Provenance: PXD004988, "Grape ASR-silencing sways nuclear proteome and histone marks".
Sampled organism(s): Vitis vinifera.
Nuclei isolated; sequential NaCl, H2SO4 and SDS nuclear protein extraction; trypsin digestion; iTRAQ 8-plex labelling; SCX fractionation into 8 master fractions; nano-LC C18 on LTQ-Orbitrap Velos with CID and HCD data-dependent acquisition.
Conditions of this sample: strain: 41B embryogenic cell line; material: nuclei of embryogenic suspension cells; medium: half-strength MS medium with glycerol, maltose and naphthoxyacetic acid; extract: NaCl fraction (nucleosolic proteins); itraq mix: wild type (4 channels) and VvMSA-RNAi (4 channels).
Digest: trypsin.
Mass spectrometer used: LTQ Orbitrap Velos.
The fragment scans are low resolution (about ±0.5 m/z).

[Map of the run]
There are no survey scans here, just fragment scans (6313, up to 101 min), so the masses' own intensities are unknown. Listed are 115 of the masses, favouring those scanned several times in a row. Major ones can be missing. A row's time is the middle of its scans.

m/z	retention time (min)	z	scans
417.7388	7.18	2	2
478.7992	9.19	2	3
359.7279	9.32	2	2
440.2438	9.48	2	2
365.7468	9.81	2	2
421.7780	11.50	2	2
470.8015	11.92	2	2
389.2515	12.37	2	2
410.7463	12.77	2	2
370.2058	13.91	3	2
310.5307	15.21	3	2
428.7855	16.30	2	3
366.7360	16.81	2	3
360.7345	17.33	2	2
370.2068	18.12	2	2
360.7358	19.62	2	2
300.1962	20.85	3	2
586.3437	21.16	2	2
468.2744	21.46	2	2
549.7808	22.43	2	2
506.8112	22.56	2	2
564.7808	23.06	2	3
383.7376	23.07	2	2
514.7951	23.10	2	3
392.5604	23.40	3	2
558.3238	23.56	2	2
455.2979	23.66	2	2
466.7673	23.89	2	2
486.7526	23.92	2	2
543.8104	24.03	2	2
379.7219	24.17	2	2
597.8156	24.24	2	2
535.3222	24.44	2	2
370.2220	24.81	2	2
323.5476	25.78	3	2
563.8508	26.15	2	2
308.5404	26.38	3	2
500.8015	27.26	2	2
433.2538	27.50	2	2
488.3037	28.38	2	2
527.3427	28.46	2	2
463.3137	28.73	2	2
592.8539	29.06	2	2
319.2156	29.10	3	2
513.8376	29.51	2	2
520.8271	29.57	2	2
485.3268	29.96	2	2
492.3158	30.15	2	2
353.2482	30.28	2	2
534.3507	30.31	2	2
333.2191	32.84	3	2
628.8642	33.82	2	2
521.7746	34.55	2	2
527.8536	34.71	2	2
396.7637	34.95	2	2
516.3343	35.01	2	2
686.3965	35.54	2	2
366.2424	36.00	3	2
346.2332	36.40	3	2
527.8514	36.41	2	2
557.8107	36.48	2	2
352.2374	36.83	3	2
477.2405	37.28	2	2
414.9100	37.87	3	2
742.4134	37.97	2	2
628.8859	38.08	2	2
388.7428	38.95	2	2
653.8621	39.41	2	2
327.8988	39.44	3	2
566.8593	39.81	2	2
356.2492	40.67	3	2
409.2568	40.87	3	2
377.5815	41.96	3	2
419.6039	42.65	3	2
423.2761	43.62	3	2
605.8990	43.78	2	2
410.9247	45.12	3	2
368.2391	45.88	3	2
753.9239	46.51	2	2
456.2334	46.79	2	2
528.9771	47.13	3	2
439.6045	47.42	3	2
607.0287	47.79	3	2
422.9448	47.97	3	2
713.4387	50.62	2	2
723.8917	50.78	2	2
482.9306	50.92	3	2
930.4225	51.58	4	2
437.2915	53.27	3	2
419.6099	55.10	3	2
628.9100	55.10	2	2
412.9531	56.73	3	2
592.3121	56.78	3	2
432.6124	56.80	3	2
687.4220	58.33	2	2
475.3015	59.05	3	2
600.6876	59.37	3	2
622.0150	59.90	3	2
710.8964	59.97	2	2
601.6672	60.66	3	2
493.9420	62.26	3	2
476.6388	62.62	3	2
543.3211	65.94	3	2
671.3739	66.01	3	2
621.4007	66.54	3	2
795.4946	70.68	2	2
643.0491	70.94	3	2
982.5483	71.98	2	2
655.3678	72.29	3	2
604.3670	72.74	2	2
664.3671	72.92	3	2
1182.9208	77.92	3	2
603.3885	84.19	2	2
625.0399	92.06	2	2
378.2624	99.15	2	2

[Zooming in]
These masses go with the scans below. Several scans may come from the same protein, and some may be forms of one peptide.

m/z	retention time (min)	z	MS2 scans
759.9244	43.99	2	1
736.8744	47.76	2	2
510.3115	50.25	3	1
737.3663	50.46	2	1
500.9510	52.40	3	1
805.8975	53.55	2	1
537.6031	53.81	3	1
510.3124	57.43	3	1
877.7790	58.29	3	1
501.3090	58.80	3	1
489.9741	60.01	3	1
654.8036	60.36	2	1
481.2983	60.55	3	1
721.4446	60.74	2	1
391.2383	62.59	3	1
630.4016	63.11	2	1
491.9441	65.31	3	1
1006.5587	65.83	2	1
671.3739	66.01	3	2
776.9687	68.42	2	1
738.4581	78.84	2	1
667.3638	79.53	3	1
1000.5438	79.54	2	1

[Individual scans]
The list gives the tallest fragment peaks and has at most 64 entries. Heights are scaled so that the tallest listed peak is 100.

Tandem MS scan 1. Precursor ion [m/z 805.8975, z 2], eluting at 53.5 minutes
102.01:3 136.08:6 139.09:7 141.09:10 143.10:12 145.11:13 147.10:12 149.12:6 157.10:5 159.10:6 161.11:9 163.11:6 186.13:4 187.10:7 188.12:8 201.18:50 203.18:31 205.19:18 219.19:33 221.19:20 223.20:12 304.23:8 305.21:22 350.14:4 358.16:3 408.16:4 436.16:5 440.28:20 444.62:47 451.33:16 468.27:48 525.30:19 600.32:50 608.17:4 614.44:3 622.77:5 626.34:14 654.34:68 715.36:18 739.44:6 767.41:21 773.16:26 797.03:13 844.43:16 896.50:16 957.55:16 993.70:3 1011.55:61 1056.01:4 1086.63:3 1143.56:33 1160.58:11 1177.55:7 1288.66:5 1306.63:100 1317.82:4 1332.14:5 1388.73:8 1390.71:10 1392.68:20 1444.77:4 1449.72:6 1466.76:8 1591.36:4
Proposed sequence: [iTRAQ8plex]-YGEIEDC[Methylthio]K[iTRAQ8plex], 99%
Interpreted peaks: 654.34 -> b3 | 1011.55 -> b6 | 600.32 -> y2 | 468.27 -> b1 | 1143.56 -> y7 | 767.41 -> b4 | 440.28 -> a1 | 525.30 -> b2 | 715.36 -> y3 | 896.50 -> b5 | 451.33 -> y1 | 957.55 -> y5 | 844.43 -> y4 | 626.34 -> a3 | 797.03 -> prec-H2O++ | 1160.58 -> b7 | 739.44 -> a4 | 136.08 -> Y immonium | 1086.63 -> y6

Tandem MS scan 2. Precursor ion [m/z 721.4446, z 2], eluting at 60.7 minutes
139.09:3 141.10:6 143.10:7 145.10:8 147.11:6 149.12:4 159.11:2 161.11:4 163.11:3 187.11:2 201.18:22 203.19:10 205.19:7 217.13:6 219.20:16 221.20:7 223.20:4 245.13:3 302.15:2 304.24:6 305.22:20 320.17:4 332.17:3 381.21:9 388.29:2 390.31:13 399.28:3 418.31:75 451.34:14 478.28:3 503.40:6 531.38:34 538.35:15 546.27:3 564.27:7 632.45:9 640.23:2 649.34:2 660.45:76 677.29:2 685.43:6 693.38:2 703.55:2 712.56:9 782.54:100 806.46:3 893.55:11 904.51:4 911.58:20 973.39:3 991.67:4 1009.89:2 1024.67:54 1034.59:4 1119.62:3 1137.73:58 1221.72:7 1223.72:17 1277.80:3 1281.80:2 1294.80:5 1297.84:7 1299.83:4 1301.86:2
Proposed sequence: [iTRAQ8plex]-LLEPFSK[iTRAQ8plex], 55%; else [iTRAQ8plex]-ILEPFSK[iTRAQ8plex], 40%
Leucine and isoleucine cannot be told apart here.
Interpreted peaks (top candidate): 782.54 -> y4 | 660.45 -> b3 | 418.31 -> b1 | 1024.67 -> y6 | 531.38 -> b2 | 911.58 -> y5 | 538.35 -> y2 | 451.34 -> y1 | 390.31 -> a1 | 893.55 -> y5-H2O | 712.56 -> prec-H2O++ | 632.45 -> a3 | 685.43 -> y3 | 503.40 -> a2 | 904.51 -> b5 | 991.67 -> b6

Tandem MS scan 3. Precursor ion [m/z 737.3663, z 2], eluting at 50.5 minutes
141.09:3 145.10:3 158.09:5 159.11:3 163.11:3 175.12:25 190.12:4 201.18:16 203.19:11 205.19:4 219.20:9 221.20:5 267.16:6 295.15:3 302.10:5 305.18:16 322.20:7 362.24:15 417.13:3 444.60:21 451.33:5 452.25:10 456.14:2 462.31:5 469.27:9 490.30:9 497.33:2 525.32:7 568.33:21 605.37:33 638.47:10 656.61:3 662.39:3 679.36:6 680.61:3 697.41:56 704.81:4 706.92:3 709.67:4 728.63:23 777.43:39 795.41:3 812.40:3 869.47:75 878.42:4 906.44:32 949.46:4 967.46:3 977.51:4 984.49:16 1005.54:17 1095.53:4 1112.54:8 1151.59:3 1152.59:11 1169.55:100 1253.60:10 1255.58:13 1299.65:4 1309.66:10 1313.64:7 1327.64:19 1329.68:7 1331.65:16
Proposed sequence: [iTRAQ8plex]-GQDGN[Deamidated]EVFFR, 99%
Interpreted peaks: 869.47 -> y7 | 697.41 -> y5 | 777.43 -> b5 | 605.37 -> b3 | 906.44 -> b6 | 175.12 -> y1 | 728.63 -> prec-H2O++ | 568.33 -> y4 | 1005.54 -> b7 | 305.18 -> y2-NH3 | 984.49 -> y8 | 362.24 -> b1 | 1152.59 -> b8 | 452.25 -> y3-NH3 | 469.27 -> y3 | 490.30 -> b2 | 1112.54 -> y9 | 322.20 -> y2 | 679.36 -> y5-H2O | 158.09 -> y1-NH3 | 451.33 -> y3-H2O | 462.31 -> a2 | 878.42 -> a6 | 1299.65 -> b9 | 1095.53 -> y9-NH3 | 977.51 -> a7 | 662.39 -> b4 | 795.41 -> y6-NH3 | 967.46 -> y8-NH3 | 812.40 -> y6

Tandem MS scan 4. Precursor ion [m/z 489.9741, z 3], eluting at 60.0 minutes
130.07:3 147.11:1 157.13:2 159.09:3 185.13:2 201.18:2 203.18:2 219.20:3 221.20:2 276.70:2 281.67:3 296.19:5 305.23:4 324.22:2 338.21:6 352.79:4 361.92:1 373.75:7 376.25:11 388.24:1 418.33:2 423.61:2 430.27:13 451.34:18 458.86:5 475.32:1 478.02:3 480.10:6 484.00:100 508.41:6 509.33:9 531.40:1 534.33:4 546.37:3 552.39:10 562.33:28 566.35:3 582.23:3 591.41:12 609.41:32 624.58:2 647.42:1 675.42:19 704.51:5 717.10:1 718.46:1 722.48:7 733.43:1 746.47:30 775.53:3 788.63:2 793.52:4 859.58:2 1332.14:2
Proposed sequence: [iTRAQ8plex]-AWLALGTK[iTRAQ8plex], 99%
Interpreted peaks: 484.00 -> prec-H2O+++ | 609.41 -> y3 | 746.47 -> b4 | 562.33 -> b2 | 675.42 -> b3 | 451.34 -> y1 | 430.27 -> b5++ | 591.41 -> y3-H2O | 376.25 -> b1 | 552.39 -> y2 | 509.33 -> b7++ | 722.48 -> y4 | 373.75 -> b4++ | 338.21 -> b3++ | 704.51 -> y4-H2O | 458.86 -> b6++ | 793.52 -> y5 | 305.23 -> y3++ | 352.79 -> y4-H2O++ | 281.67 -> b2++ | 159.09 -> W immonium | 775.53 -> y5-H2O | 276.70 -> y2++ | 859.58 -> b5

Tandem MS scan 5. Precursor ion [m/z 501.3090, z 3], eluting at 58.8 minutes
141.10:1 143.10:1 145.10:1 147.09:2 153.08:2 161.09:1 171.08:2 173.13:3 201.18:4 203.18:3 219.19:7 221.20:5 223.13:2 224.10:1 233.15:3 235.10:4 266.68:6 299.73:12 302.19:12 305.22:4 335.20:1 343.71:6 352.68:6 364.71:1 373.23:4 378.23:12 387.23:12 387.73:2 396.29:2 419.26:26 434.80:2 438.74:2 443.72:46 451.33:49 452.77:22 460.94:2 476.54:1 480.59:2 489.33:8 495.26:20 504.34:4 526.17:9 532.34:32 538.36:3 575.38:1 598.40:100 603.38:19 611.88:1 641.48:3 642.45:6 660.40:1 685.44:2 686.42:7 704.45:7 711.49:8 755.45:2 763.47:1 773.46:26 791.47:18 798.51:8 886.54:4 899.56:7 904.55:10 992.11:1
Proposed sequence: [iTRAQ8plex]-NLATSLFK[iTRAQ8plex], 99%
Interpreted peaks: 598.40 -> y2 | 451.33 -> y1 | 443.72 -> b6-H2O++ | 532.34 -> b2 | 419.26 -> b1 | 773.46 -> b5-H2O | 452.77 -> b6++ | 495.26 -> prec-H2O+++ | 603.38 -> b3 | 791.47 -> b5 | 387.23 -> b5-H2O++ | 299.73 -> y2++ | 302.19 -> b3++ | 904.55 -> b6 | 526.17 -> b7++ | 711.49 -> y3 | 798.51 -> y4 | 899.56 -> y5 | 704.45 -> b4 | 686.42 -> b4-H2O | 343.71 -> b4-H2O++ | 352.68 -> b4++ | 886.54 -> b6-H2O | 504.34 -> a2 | 396.29 -> b5++

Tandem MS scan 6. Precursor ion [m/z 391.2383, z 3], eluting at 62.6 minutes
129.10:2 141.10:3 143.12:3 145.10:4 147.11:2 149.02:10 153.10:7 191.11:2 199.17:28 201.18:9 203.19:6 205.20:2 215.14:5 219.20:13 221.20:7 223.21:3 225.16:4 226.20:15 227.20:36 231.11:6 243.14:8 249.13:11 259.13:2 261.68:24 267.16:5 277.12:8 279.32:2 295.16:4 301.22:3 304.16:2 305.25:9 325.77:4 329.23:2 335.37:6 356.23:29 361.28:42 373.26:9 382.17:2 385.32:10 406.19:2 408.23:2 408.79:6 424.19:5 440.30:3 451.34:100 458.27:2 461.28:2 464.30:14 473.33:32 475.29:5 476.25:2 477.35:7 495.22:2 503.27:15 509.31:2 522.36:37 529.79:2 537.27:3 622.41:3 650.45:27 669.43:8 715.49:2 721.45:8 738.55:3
Proposed sequence: LLEFFAK[iTRAQ8plex], 99%
Interpreted peaks: 451.34 -> y1 | 361.28 -> b6++ | 522.36 -> y2 | 227.20 -> b2 | 473.33 -> y5++ | 356.23 -> b3 | 199.17 -> a2 | 650.45 -> b5 | 261.68 -> y2++ | 503.27 -> b4 | 226.20 -> y1++ | 464.30 -> y5-H2O++ | 385.32 -> prec-H2O+++ | 721.45 -> b6 | 669.43 -> y3 | 408.79 -> y4++ | 325.77 -> b5++

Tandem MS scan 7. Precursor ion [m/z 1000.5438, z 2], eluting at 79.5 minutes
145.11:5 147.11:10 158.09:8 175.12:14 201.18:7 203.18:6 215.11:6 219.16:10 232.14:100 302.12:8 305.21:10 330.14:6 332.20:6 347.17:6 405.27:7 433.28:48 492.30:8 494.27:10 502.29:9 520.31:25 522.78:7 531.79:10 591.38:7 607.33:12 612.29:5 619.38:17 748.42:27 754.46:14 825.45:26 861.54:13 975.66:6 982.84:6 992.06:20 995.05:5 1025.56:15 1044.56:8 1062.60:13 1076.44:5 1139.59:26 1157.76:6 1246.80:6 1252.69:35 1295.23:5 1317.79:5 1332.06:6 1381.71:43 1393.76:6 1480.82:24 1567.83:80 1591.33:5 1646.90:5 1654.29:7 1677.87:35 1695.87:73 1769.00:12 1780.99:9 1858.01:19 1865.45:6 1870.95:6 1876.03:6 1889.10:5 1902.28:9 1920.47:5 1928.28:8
Proposed sequence: [iTRAQ8plex]-QSVELNSIAFLFDGR, 99%
Interpreted peaks: 232.14 -> y2 | 1567.83 -> y14 | 433.28 -> b1 | 1381.71 -> y12 | 1252.69 -> y11 | 748.42 -> b4 | 825.45 -> y7 | 1139.59 -> y10 | 520.31 -> b2 | 1480.82 -> y13 | 619.38 -> b3 | 1025.56 -> y9 | 175.12 -> y1 | 754.46 -> y6 | 1062.60 -> b7 | 861.54 -> b5 | 1769.00 -> b13 | 607.33 -> y5 | 494.27 -> y4 | 502.29 -> b2-H2O | 1044.56 -> b7-H2O | 492.30 -> a2 | 158.09 -> y1-NH3 | 591.38 -> a3 | 405.27 -> a1 | 1393.76 -> b10 | 1157.76 -> b8-H2O | 1246.80 -> b9 | 330.14 -> y3-NH3 | 975.66 -> b6 | 215.11 -> y2-NH3 | 347.17 -> y3

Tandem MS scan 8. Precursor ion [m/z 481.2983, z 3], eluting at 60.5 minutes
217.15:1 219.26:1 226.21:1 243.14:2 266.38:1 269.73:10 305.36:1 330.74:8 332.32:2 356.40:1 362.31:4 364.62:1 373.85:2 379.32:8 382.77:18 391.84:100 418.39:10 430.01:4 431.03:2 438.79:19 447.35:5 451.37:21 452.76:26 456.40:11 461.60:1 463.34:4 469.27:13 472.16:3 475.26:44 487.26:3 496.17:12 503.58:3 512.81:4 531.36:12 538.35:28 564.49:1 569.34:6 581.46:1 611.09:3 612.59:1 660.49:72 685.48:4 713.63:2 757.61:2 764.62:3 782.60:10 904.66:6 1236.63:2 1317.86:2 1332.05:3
Proposed sequence: [iTRAQ8plex]-LLEPFSK[iTRAQ8plex], 60%; else [iTRAQ8plex]-ILEPFSK[iTRAQ8plex], 40%
Leucine and isoleucine cannot be told apart here.
Interpreted peaks (top candidate): 391.84 -> y4++ | 660.49 -> b3 | 475.26 -> prec-H2O+++ | 538.35 -> y2 | 452.76 -> b5++ | 451.37 -> y1 | 382.77 -> y4-H2O++ | 496.17 -> b6++ | 531.36 -> b2 | 456.40 -> y5++ | 418.39 -> b1 | 782.60 -> y4 | 269.73 -> y2++ | 379.32 -> b4++ | 330.74 -> b3++ | 904.66 -> b5 | 447.35 -> y5-H2O++ | 512.81 -> y6++ | 685.48 -> y3 | 487.26 -> b6-H2O++ | 503.58 -> a2 | 757.61 -> b4

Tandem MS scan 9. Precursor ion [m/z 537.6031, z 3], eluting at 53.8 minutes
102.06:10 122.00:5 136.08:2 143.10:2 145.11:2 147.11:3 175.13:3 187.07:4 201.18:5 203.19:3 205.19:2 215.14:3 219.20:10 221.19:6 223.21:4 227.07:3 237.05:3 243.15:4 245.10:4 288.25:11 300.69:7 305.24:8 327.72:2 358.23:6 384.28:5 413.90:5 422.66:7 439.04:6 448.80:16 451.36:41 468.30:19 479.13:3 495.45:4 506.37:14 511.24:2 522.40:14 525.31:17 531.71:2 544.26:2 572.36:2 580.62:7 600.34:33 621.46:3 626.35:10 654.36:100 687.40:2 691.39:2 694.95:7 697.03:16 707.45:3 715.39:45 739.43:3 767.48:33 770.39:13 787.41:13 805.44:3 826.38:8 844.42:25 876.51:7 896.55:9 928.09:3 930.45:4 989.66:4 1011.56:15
The same neutral mass as scan 1, in a different charge state and at about the same time. The peaks in common include that scan's b3, b4, b5, b6, y1, y2, y3 and y4.
Proposed sequence: [iTRAQ8plex]-YGEIEDC[Methylthio]K[iTRAQ8plex], 99%
Interpreted peaks: 654.36 -> b3 | 715.39 -> y3 | 451.36 -> y1 | 767.48 -> b4 | 600.34 -> y2 | 844.42 -> y4 | 468.30 -> b1 | 525.31 -> b2 | 448.80 -> b5++ | 1011.56 -> b6 | 506.37 -> b6++ | 626.35 -> a3 | 896.55 -> b5 | 826.38 -> y4-H2O | 422.66 -> y4++ | 300.69 -> y2++ | 358.23 -> y3++ | 384.28 -> b4++ | 136.08 -> Y immonium

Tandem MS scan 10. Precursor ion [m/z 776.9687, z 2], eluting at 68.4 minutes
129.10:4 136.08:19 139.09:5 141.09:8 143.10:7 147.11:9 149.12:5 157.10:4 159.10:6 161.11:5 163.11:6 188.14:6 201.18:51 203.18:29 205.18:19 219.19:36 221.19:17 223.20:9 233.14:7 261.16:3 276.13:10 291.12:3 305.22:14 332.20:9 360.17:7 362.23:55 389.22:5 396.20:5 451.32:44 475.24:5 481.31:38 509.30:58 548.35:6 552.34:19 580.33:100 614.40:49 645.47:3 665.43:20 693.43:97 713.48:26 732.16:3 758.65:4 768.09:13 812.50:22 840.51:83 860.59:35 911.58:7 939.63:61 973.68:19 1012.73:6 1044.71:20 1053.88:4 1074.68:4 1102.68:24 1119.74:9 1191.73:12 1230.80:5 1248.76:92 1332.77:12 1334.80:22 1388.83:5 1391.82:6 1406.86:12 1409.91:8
Proposed sequence: [iTRAQ8plex]-GFALFVYK[iTRAQ8plex], 99%
Interpreted peaks: 580.33 -> b3 | 693.43 -> b4 | 840.51 -> b5 | 939.63 -> b6 | 509.30 -> b2 | 362.23 -> b1 | 614.40 -> y2 | 451.32 -> y1 | 481.31 -> a2 | 860.59 -> y4 | 713.48 -> y3 | 1102.68 -> b7 | 812.50 -> a5 | 665.43 -> a4 | 1044.71 -> y6 | 552.34 -> a3 | 973.68 -> y5 | 136.08 -> Y immonium | 768.09 -> prec-H2O++ | 1191.73 -> y7 | 911.58 -> a6 | 1074.68 -> a7

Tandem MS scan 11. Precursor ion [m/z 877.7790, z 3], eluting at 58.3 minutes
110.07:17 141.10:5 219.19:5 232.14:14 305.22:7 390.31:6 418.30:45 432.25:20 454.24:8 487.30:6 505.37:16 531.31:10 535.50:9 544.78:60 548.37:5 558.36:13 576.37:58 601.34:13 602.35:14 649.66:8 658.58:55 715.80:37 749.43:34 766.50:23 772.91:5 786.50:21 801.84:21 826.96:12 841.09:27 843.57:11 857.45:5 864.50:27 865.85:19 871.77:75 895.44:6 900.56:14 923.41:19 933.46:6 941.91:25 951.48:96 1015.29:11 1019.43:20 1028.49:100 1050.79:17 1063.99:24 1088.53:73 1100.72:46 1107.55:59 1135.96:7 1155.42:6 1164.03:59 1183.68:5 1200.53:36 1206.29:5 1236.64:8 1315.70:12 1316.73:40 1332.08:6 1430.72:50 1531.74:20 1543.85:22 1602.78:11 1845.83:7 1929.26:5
Proposed sequence: [iTRAQ8plex]-ISAPLGGEATN[Deamidated]NIHSDFAVAEGR, 75%; else [iTRAQ8plex]-ISAPLGGEATNN[Deamidated]IHSDFAVAEGR, 25%
These differ only in where the modification sits.
Interpreted peaks (top candidate): 1028.49 -> y20++ | 951.48 -> y9 | 871.77 -> prec-H2O+++ | 1088.53 -> y10 | 544.78 -> y10++ | 1107.55 -> y22++ | 576.37 -> b3 | 658.58 -> y12++ | 1430.72 -> y13 | 1100.72 -> b19++ or b9 | 418.30 -> b1 | 1316.73 -> b11 | 715.80 -> y13++ or b12++ | 1200.53 -> b21++ | 749.43 -> y7 | 864.50 -> y8 | 841.09 -> b14++ | 941.91 -> b16++ | 1063.99 -> y21++ | 766.50 -> y14++ | 1543.85 -> b13 | 786.50 -> b5 | 801.84 -> y15++ | 1019.43 -> y20-H2O++ | 432.25 -> y4 | 1531.74 -> y14 | 923.41 -> y18++ | 110.07 -> H immonium | 505.37 -> b2 | 232.14 -> y2 | 602.35 -> y6 | 900.56 -> b7 | 601.34 -> y11++ | 558.36 -> b3-H2O | 1315.70 -> y12 | 1015.29 -> b17++ | 843.57 -> b6 | 1602.78 -> y15 | 531.31 -> y5 | 1135.96 -> b20++ | 1845.83 -> y18 | 390.31 -> a1 | 487.30 -> b2-H2O | 772.91 -> b13++ | 857.45 -> y16-H2O++ | 548.37 -> a3

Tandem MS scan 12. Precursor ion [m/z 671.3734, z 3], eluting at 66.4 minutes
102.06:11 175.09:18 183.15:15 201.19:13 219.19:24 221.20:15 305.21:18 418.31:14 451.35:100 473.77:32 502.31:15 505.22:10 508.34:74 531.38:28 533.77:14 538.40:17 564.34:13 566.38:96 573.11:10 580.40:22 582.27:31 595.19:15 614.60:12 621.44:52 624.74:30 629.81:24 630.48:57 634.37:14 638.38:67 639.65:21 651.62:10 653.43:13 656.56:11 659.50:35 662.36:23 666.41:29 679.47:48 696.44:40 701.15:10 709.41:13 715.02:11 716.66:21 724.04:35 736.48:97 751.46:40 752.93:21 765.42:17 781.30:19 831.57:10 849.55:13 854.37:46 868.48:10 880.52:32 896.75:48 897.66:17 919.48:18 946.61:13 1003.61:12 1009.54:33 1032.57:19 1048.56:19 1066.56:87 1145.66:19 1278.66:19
Proposed sequence: [iTRAQ8plex]-FGEIEEGPLGLDK[iTRAQ8plex], 99%
Interpreted peaks: 451.35 -> y1 | 736.48 -> y4 | 566.38 -> y2 | 1066.56 -> b7 | 638.38 -> b3 | 679.47 -> y3 | 751.46 -> b4 | 724.04 -> b11++ | 1009.54 -> b6 | 473.77 -> y6++ | 880.52 -> b5 | 582.27 -> b8++ | 629.81 -> b9-H2O++ | 781.30 -> y12++ or b12++ | 1048.56 -> b7-H2O | 502.31 -> y7++ | 533.77 -> b7++ | 946.61 -> y6 | 849.55 -> y5 | 1003.61 -> y7 | 715.02 -> b11-H2O++ | 831.57 -> y5-H2O | 505.22 -> b6++

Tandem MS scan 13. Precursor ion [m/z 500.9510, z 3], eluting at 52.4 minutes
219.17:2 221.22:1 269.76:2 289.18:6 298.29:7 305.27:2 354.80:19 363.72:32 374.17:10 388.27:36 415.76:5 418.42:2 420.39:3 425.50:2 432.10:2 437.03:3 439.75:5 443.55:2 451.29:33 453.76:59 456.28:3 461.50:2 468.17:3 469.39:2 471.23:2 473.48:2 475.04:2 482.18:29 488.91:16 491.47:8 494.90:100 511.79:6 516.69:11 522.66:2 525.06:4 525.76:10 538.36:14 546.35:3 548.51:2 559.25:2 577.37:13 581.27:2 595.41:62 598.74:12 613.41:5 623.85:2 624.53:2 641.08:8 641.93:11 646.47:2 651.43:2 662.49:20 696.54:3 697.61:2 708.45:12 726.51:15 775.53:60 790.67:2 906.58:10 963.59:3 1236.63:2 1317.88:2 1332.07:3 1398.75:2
Proposed sequence: [iTRAQ8plex]-WGGGIMGSK[iTRAQ8plex], 99%
Interpreted peaks: 494.90 -> prec-H2O+++ | 595.41 -> y3 | 775.53 -> b5 | 453.76 -> b6++ | 388.27 -> b5++ | 451.29 -> y1 | 363.72 -> y4++ | 482.18 -> b7++ | 662.49 -> b4 | 354.80 -> y4-H2O++ | 726.51 -> y4 | 538.36 -> y2 | 577.37 -> a3 or y3-H2O | 708.45 -> y4-H2O | 525.76 -> b8++ | 906.58 -> b6 | 491.47 -> b1 | 298.29 -> y3++ | 439.75 -> y6-H2O++ | 963.59 -> b7 | 420.39 -> y5++ | 473.48 -> b7-H2O++ | 548.51 -> b2

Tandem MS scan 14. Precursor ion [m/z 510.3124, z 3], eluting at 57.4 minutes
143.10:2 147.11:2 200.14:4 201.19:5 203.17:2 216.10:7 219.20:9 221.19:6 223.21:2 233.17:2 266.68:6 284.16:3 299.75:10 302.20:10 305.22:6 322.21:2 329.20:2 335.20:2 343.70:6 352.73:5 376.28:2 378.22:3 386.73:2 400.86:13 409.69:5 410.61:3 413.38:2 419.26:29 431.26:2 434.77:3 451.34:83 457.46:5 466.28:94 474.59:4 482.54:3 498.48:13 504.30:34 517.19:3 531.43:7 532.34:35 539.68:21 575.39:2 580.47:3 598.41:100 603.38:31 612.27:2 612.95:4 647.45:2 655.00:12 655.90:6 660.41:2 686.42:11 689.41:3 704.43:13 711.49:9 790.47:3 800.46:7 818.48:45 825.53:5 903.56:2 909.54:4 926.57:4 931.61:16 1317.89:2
Proposed sequence: [iTRAQ8plex]-NLATNLFK[iTRAQ8plex], 99%
Interpreted peaks: 598.41 -> y2 | 466.28 -> b6++ | 451.34 -> y1 | 818.48 -> b5 | 532.34 -> b2 | 603.38 -> b3 | 419.26 -> b1 | 539.68 -> b7++ | 931.61 -> b6 | 400.86 -> b5-H2O++ | 704.43 -> b4 | 686.42 -> b4-H2O | 302.20 -> b3++ | 299.75 -> y2++ | 711.49 -> y3 | 800.46 -> b5-H2O | 343.70 -> b4-H2O++ | 825.53 -> y4 | 409.69 -> b5++ | 352.73 -> b4++ | 457.46 -> b6-H2O++ | 926.57 -> y5 | 909.54 -> y5-NH3 | 580.47 -> y2-H2O | 413.38 -> y4++ | 575.39 -> a3

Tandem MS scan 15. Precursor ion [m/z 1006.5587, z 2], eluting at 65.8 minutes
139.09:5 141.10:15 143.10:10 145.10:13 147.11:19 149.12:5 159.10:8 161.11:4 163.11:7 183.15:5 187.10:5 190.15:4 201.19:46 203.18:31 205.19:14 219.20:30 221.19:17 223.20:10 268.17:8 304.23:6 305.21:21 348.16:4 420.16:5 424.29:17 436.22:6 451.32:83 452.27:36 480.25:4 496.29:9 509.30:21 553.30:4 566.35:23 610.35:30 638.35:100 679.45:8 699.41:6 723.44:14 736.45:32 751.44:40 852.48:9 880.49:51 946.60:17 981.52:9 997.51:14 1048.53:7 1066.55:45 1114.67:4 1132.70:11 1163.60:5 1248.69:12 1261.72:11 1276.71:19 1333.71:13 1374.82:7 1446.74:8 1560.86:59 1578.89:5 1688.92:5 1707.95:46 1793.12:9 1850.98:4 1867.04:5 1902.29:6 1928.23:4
Same neutral mass as scan 12, at another charge. Recurring here: scan 12's b4, b5, b7, y1, y2, y3, y4 and y6.
Proposed sequence: [iTRAQ8plex]-FGEIEEGPLGLDK[iTRAQ8plex], 99%
Interpreted peaks: 638.35 -> b3 | 451.32 -> y1 | 1560.86 -> y12 | 880.49 -> b5 | 1066.55 -> b7 | 751.44 -> b4 | 736.45 -> y4 | 610.35 -> a3 | 566.35 -> y2 | 509.30 -> b2 | 1276.71 -> b9 | 946.60 -> y6 | 424.29 -> a1 | 997.51 -> prec-H2O++ | 723.44 -> a4 | 1333.71 -> b10 | 1248.69 -> a9 | 1261.72 -> y9 | 1132.70 -> y8 | 852.48 -> a5 | 981.52 -> a6 | 1446.74 -> b11 | 679.45 -> y3 | 1048.53 -> b7-H2O | 1374.82 -> y10 | 1163.60 -> b8 | 1114.67 -> y8-H2O

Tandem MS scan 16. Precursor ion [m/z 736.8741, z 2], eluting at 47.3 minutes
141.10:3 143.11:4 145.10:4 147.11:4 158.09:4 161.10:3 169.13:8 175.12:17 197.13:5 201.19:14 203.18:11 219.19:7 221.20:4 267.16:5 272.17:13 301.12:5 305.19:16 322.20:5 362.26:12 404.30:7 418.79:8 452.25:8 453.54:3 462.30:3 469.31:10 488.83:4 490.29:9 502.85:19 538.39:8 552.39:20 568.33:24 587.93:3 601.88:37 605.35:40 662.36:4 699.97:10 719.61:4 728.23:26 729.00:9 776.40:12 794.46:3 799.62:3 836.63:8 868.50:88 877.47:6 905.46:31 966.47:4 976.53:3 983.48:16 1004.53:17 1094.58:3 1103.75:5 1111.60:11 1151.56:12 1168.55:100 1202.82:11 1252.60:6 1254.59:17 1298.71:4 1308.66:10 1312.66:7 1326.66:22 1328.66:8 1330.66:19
Relative to scan 3, this peptide measures about 0.98 Da lighter. The peaks in common include scan 3's b1, b2, b3, b4, y1, y2, y3 and y4.
Proposed sequence: [iTRAQ8plex]-GQDGNEVFFR, 99%
Interpreted peaks: 868.50 -> y7 | 605.35 -> b3 | 905.46 -> b6 | 728.23 -> prec-H2O++ | 568.33 -> y4 | 175.12 -> y1 | 1004.53 -> b7 | 983.48 -> y8 | 305.19 -> y2-NH3 | 1151.56 -> b8 | 362.26 -> b1 | 776.40 -> b5 | 1111.60 -> y9 | 469.31 -> y3 | 490.29 -> b2 | 452.25 -> y3-NH3 | 877.47 -> a6 | 322.20 -> y2 | 966.47 -> y8-NH3 | 158.09 -> y1-NH3 | 1298.71 -> b9 | 662.36 -> b4 | 1094.58 -> y9-NH3 | 794.46 -> y6-NH3 | 976.53 -> a7 | 462.30 -> a2

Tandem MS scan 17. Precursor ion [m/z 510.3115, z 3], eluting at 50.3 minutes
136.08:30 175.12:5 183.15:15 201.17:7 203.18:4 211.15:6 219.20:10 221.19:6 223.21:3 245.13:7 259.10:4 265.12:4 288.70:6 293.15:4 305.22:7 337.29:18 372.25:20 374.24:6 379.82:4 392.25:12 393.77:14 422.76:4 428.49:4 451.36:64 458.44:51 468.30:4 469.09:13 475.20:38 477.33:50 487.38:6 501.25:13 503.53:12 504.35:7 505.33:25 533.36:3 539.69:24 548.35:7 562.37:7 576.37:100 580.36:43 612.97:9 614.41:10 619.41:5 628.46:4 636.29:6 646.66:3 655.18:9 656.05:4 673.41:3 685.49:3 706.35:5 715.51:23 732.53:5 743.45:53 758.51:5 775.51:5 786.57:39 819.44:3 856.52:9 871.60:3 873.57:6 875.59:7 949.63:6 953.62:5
Proposed sequence: [iTRAQ8plex]-SLAPIYEK[iTRAQ8plex], 99%
Interpreted peaks: 576.37 -> b3 | 451.36 -> y1 | 743.45 -> y3 | 477.33 -> a2 or y5++ | 580.36 -> y2 | 786.57 -> b5 | 475.20 -> b6++ | 136.08 -> Y immonium | 505.33 -> b2 | 539.69 -> b7++ | 372.25 -> y3++ | 337.29 -> b4++ | 393.77 -> b5++ | 392.25 -> b1 | 856.52 -> y4 | 562.37 -> y2-H2O | 548.35 -> a3 | 487.38 -> b2-H2O | 949.63 -> b6 | 953.62 -> y5 | 673.41 -> b4

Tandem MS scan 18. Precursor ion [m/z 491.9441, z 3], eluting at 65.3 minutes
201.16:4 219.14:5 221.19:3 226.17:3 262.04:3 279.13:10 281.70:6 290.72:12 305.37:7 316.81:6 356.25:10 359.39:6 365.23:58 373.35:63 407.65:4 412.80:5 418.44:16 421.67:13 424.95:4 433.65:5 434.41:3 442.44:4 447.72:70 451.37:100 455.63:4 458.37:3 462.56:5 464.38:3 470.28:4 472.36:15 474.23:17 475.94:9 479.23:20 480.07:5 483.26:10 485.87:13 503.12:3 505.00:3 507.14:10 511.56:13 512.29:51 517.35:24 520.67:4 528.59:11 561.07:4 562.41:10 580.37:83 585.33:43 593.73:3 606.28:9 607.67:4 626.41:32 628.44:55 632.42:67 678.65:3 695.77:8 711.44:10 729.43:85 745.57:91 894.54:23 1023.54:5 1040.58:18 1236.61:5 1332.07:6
Proposed sequence: [iTRAQ8plex]-IVDIC[Methylthio]EK[iTRAQ8plex], 99%
Interpreted peaks: 451.37 -> y1 | 745.57 -> b4 | 729.43 -> y3 | 580.37 -> y2 | 447.72 -> b5++ | 632.42 -> b3 | 373.35 -> b4++ | 365.23 -> y3++ | 512.29 -> b6++ | 517.35 -> b2 | 894.54 -> b5 | 479.23 -> y5++ | 418.44 -> b1 | 421.67 -> y4++ | 290.72 -> y2++ | 528.59 -> y6++ | 562.41 -> y2-H2O | 711.44 -> y3-H2O | 1023.54 -> b6 | 412.80 -> y4-H2O++ | 470.28 -> y5-H2O++ | 226.17 -> y1++

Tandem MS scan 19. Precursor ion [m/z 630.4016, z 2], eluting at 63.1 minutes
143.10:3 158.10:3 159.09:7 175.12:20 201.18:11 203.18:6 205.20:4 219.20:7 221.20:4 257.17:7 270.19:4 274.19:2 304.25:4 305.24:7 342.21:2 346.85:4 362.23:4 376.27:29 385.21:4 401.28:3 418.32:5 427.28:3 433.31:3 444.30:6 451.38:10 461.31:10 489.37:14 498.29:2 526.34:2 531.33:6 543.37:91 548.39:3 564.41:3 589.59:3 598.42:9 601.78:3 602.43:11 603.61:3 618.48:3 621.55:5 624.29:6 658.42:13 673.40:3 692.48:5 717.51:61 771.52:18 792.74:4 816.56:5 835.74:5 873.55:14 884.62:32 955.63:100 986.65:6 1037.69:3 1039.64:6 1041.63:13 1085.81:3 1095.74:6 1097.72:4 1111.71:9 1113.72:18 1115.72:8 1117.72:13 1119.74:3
Proposed sequence: [iTRAQ8plex]-ALLDVGLVR, 99%
Interpreted peaks: 543.37 -> y5 | 717.51 -> b4 | 884.62 -> y8 | 376.27 -> b1 | 175.12 -> y1 | 771.52 -> y7 | 489.37 -> b2 | 873.55 -> b6 | 658.42 -> y6 | 602.43 -> b3 | 461.31 -> a2 | 257.17 -> y2-NH3 | 986.65 -> b7 | 444.30 -> y4 | 621.55 -> prec-H2O++ | 816.56 -> b5 | 603.61 -> b3 13C | 158.10 -> y1-NH3 | 1085.81 -> b8 | 427.28 -> y4-NH3 | 274.19 -> y2 | 526.34 -> y5-NH3

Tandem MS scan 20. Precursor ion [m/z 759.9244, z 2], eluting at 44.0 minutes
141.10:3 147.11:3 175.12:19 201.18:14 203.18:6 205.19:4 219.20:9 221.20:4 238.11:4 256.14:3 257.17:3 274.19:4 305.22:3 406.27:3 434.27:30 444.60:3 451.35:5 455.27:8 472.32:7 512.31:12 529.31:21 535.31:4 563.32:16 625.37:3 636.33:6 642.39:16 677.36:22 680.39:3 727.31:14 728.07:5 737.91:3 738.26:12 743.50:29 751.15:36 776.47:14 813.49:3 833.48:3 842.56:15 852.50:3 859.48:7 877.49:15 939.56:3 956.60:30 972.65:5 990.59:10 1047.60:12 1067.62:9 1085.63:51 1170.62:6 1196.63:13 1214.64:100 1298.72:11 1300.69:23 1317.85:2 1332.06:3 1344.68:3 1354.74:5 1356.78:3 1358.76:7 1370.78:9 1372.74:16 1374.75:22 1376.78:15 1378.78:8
Proposed sequence: [iTRAQ8plex]-EENVTLGPTVR, 99%
Interpreted peaks: 1085.63 -> y10 | 751.15 -> prec-H2O++ | 434.27 -> b1 | 956.60 -> y9 | 743.50 -> y7 | 677.36 -> b3 | 529.31 -> y5 | 175.12 -> y1 | 642.39 -> y6 | 563.32 -> b2 | 842.56 -> y8 | 877.49 -> b5 | 776.47 -> b4 | 1047.60 -> b7 | 512.31 -> y5-NH3 | 990.59 -> b6 | 1067.62 -> y10-H2O | 455.27 -> y4-NH3 | 472.32 -> y4 | 859.48 -> b5-H2O | 972.65 -> b6-H2O | 274.19 -> y2 | 535.31 -> a2 | 406.27 -> a1 | 1344.68 -> b10 | 939.56 -> y9-NH3 | 625.37 -> y6-NH3

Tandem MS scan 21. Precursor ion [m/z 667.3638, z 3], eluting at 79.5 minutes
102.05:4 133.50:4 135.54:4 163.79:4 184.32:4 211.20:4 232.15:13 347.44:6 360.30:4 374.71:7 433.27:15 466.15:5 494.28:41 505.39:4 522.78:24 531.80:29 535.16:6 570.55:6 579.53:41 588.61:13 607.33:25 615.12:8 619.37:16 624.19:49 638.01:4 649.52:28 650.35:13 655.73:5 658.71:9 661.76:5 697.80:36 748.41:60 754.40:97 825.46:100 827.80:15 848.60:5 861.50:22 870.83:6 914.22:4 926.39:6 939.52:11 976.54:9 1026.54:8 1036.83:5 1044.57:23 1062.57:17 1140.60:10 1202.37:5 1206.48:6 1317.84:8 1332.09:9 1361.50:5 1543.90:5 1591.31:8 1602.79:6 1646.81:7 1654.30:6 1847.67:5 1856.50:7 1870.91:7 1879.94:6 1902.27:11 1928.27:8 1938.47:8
Same neutral mass as scan 7, in a different charge state and at about the same time. The peaks in common include scan 7's b4, b5, b7, y2, y4, y5, y6 and y7.
Proposed sequence: [iTRAQ8plex]-QSVELNSIAFLFDGR, 99%
Interpreted peaks: 825.46 -> y7 | 754.40 -> y6 | 748.41 -> b4 | 624.19 -> b9++ | 579.53 -> b8-H2O++ | 494.28 -> y4 | 697.80 -> b10++ | 531.80 -> b7++ | 607.33 -> y5 | 522.78 -> b7-H2O++ | 1044.57 -> b7-H2O | 861.50 -> b5 | 1062.57 -> b7 | 619.37 -> b3 | 433.27 -> b1 | 827.80 -> b12++ | 232.15 -> y2 | 588.61 -> b8++ | 374.71 -> b4++ | 570.55 -> y10++

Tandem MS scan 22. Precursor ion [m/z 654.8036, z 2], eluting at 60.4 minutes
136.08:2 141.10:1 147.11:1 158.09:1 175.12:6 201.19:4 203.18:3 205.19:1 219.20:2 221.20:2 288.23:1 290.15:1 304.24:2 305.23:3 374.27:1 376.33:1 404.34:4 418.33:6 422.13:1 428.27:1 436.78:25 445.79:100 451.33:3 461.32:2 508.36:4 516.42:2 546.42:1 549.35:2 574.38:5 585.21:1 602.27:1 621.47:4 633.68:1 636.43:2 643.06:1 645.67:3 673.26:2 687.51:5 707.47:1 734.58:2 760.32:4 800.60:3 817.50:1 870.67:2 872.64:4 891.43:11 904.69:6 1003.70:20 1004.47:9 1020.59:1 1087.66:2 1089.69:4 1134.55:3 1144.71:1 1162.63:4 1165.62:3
Proposed sequence: [iTRAQ8plex]-LMSAYC[Methylthio]DR, 99%
Interpreted peaks: 445.79 -> y7++ | 891.43 -> y7 | 175.12 -> y1 | 418.33 -> b1 | 760.32 -> y6 | 1134.55 -> b7 | 136.08 -> Y immonium | 636.43 -> b3 | 707.47 -> b4 | 290.15 -> y2

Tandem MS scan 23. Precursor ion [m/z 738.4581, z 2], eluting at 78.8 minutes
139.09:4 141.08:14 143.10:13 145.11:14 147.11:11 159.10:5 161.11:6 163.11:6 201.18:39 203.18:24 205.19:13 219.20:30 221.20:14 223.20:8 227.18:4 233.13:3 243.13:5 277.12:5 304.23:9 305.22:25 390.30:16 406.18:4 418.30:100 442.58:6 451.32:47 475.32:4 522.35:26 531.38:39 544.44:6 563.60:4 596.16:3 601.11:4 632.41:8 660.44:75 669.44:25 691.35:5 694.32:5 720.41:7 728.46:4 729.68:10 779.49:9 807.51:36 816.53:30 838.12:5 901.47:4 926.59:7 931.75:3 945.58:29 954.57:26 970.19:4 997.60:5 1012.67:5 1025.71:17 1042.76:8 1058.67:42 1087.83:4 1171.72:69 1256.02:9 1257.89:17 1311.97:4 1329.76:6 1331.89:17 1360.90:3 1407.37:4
Against scan 6, the neutral mass is about 304.21 Da heavier. The peaks in common include scan 6's y1, y2 and y3. Shifted by that mass: that scan's b2 to 531.38, b3 to 660.44, b4 to 807.51, b5 to 954.57, b6 to 1025.71.
Proposed sequence: [iTRAQ8plex]-LLEFFAK[iTRAQ8plex], 90%
Interpreted peaks: 418.30 -> b1 | 660.44 -> b3 | 451.32 -> y1 | 1058.67 -> y6 | 531.38 -> b2 | 807.51 -> b4 | 816.53 -> y4 | 945.58 -> y5 | 954.57 -> b5 | 522.35 -> y2 | 669.44 -> y3 | 1025.71 -> b6 | 390.30 -> a1 | 729.68 -> prec-H2O++ | 779.49 -> a4 | 632.41 -> a3 | 926.59 -> a5 | 997.60 -> a6

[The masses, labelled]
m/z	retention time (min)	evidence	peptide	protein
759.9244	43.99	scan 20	[iTRAQ8plex]-EENVTLGPTVR	Ubiquitin-60S ribosomal protein L40 (A0A438JSE9)
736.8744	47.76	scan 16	[iTRAQ8plex]-GQDGNEVFFR	Small ubiquitin-related modifier (A0ABY9C818)
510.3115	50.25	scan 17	[iTRAQ8plex]-SLAPIYEK[iTRAQ8plex]	protein disulfide-isomerase (A0ABY9D7D2)
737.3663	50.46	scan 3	[iTRAQ8plex]-GQDGN[Deamidated]EVFFR	Small ubiquitin-related modifier (A0ABY9C818)
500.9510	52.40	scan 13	[iTRAQ8plex]-WGGGIMGSK[iTRAQ8plex]	60S ribosomal protein L7a-2 (A0A438DUV9)
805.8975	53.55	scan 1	[iTRAQ8plex]-YGEIEDC[Methylthio]K[iTRAQ8plex]	RRM domain-containing protein (F6HA68)
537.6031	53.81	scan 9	[iTRAQ8plex]-YGEIEDC[Methylthio]K[iTRAQ8plex]	RRM domain-containing protein (F6HA68)
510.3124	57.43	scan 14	[iTRAQ8plex]-NLATNLFK[iTRAQ8plex]	60S ribosomal protein L7a-2 (A0A438DUV9)
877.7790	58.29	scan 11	[iTRAQ8plex]-ISAPLGGEATN[Deamidated]NIHSDFAVAEGR (site uncertain)	BAT2 N-terminal domain-containing protein (A5C0S8)
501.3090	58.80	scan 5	[iTRAQ8plex]-NLATSLFK[iTRAQ8plex]	a variant or close relative of 60S ribosomal protein L7a-2 (A0A438DUV9)
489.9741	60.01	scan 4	[iTRAQ8plex]-AWLALGTK[iTRAQ8plex]	Peptidase M24 domain-containing protein (A0ABY9CCN9)
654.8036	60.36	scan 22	[iTRAQ8plex]-LMSAYC[Methylthio]DR	Small ubiquitin-related modifier (A0ABY9C818)
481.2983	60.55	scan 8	[iTRAQ8plex]-LLEPFSK[iTRAQ8plex] (I or L uncertain)	RRM domain-containing protein (F6HA68)
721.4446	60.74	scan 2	[iTRAQ8plex]-LLEPFSK[iTRAQ8plex] (I or L uncertain)	RRM domain-containing protein (F6HA68)
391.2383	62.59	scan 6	LLEFFAK[iTRAQ8plex]	RRM domain-containing protein (F6HA68)
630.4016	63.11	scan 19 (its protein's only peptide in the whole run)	[iTRAQ8plex]-ALLDVGLVR	Large ribosomal subunit protein uL18 C-terminal eukaryotes domain-containing protein (A0ABY9BZT1) (rests on one peptide)
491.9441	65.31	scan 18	[iTRAQ8plex]-IVDIC[Methylthio]EK[iTRAQ8plex]	Peptidase M24 domain-containing protein (A0ABY9CCN9)
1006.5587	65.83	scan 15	[iTRAQ8plex]-FGEIEEGPLGLDK[iTRAQ8plex]	RRM domain-containing protein (F6HA68)
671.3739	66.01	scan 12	[iTRAQ8plex]-FGEIEEGPLGLDK[iTRAQ8plex]	RRM domain-containing protein (F6HA68)
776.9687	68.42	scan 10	[iTRAQ8plex]-GFALFVYK[iTRAQ8plex]	RRM domain-containing protein (F6HA68)
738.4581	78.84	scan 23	[iTRAQ8plex]-LLEFFAK[iTRAQ8plex]	RRM domain-containing protein (F6HA68)
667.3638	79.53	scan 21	[iTRAQ8plex]-QSVELNSIAFLFDGR	Small ubiquitin-related modifier (A0ABY9C818)
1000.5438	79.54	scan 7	[iTRAQ8plex]-QSVELNSIAFLFDGR	Small ubiquitin-related modifier (A0ABY9C818)

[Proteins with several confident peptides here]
- Scans 1, 2, 6, 8, 9, 10, 12, 15 and 23: 5 peptides of RRM domain-containing protein (VIT_06s0009g01180, F6HA68). These scans cover residues 157-163, 218-225, 307-326 and 333-340 of its 518 residues.
- Scans 3, 7, 16, 21 and 22: 3 peptides of Small ubiquitin-related modifier (VitviT2T_010246, A0ABY9C818). These scans cover residues 36-45 and 55-77 of its 114 residues.
- Scans 4 and 18: 2 peptides of Peptidase M24 domain-containing protein (VitviT2T_011758, A0ABY9CCN9). These scans cover residues 46-52 and 350-357 of its 394 residues.
- Scans 5, 13 and 14: 3 peptides of 60S ribosomal protein L7a-2 (RPL7A-2_4, A0A438DUV9) or of its close relatives.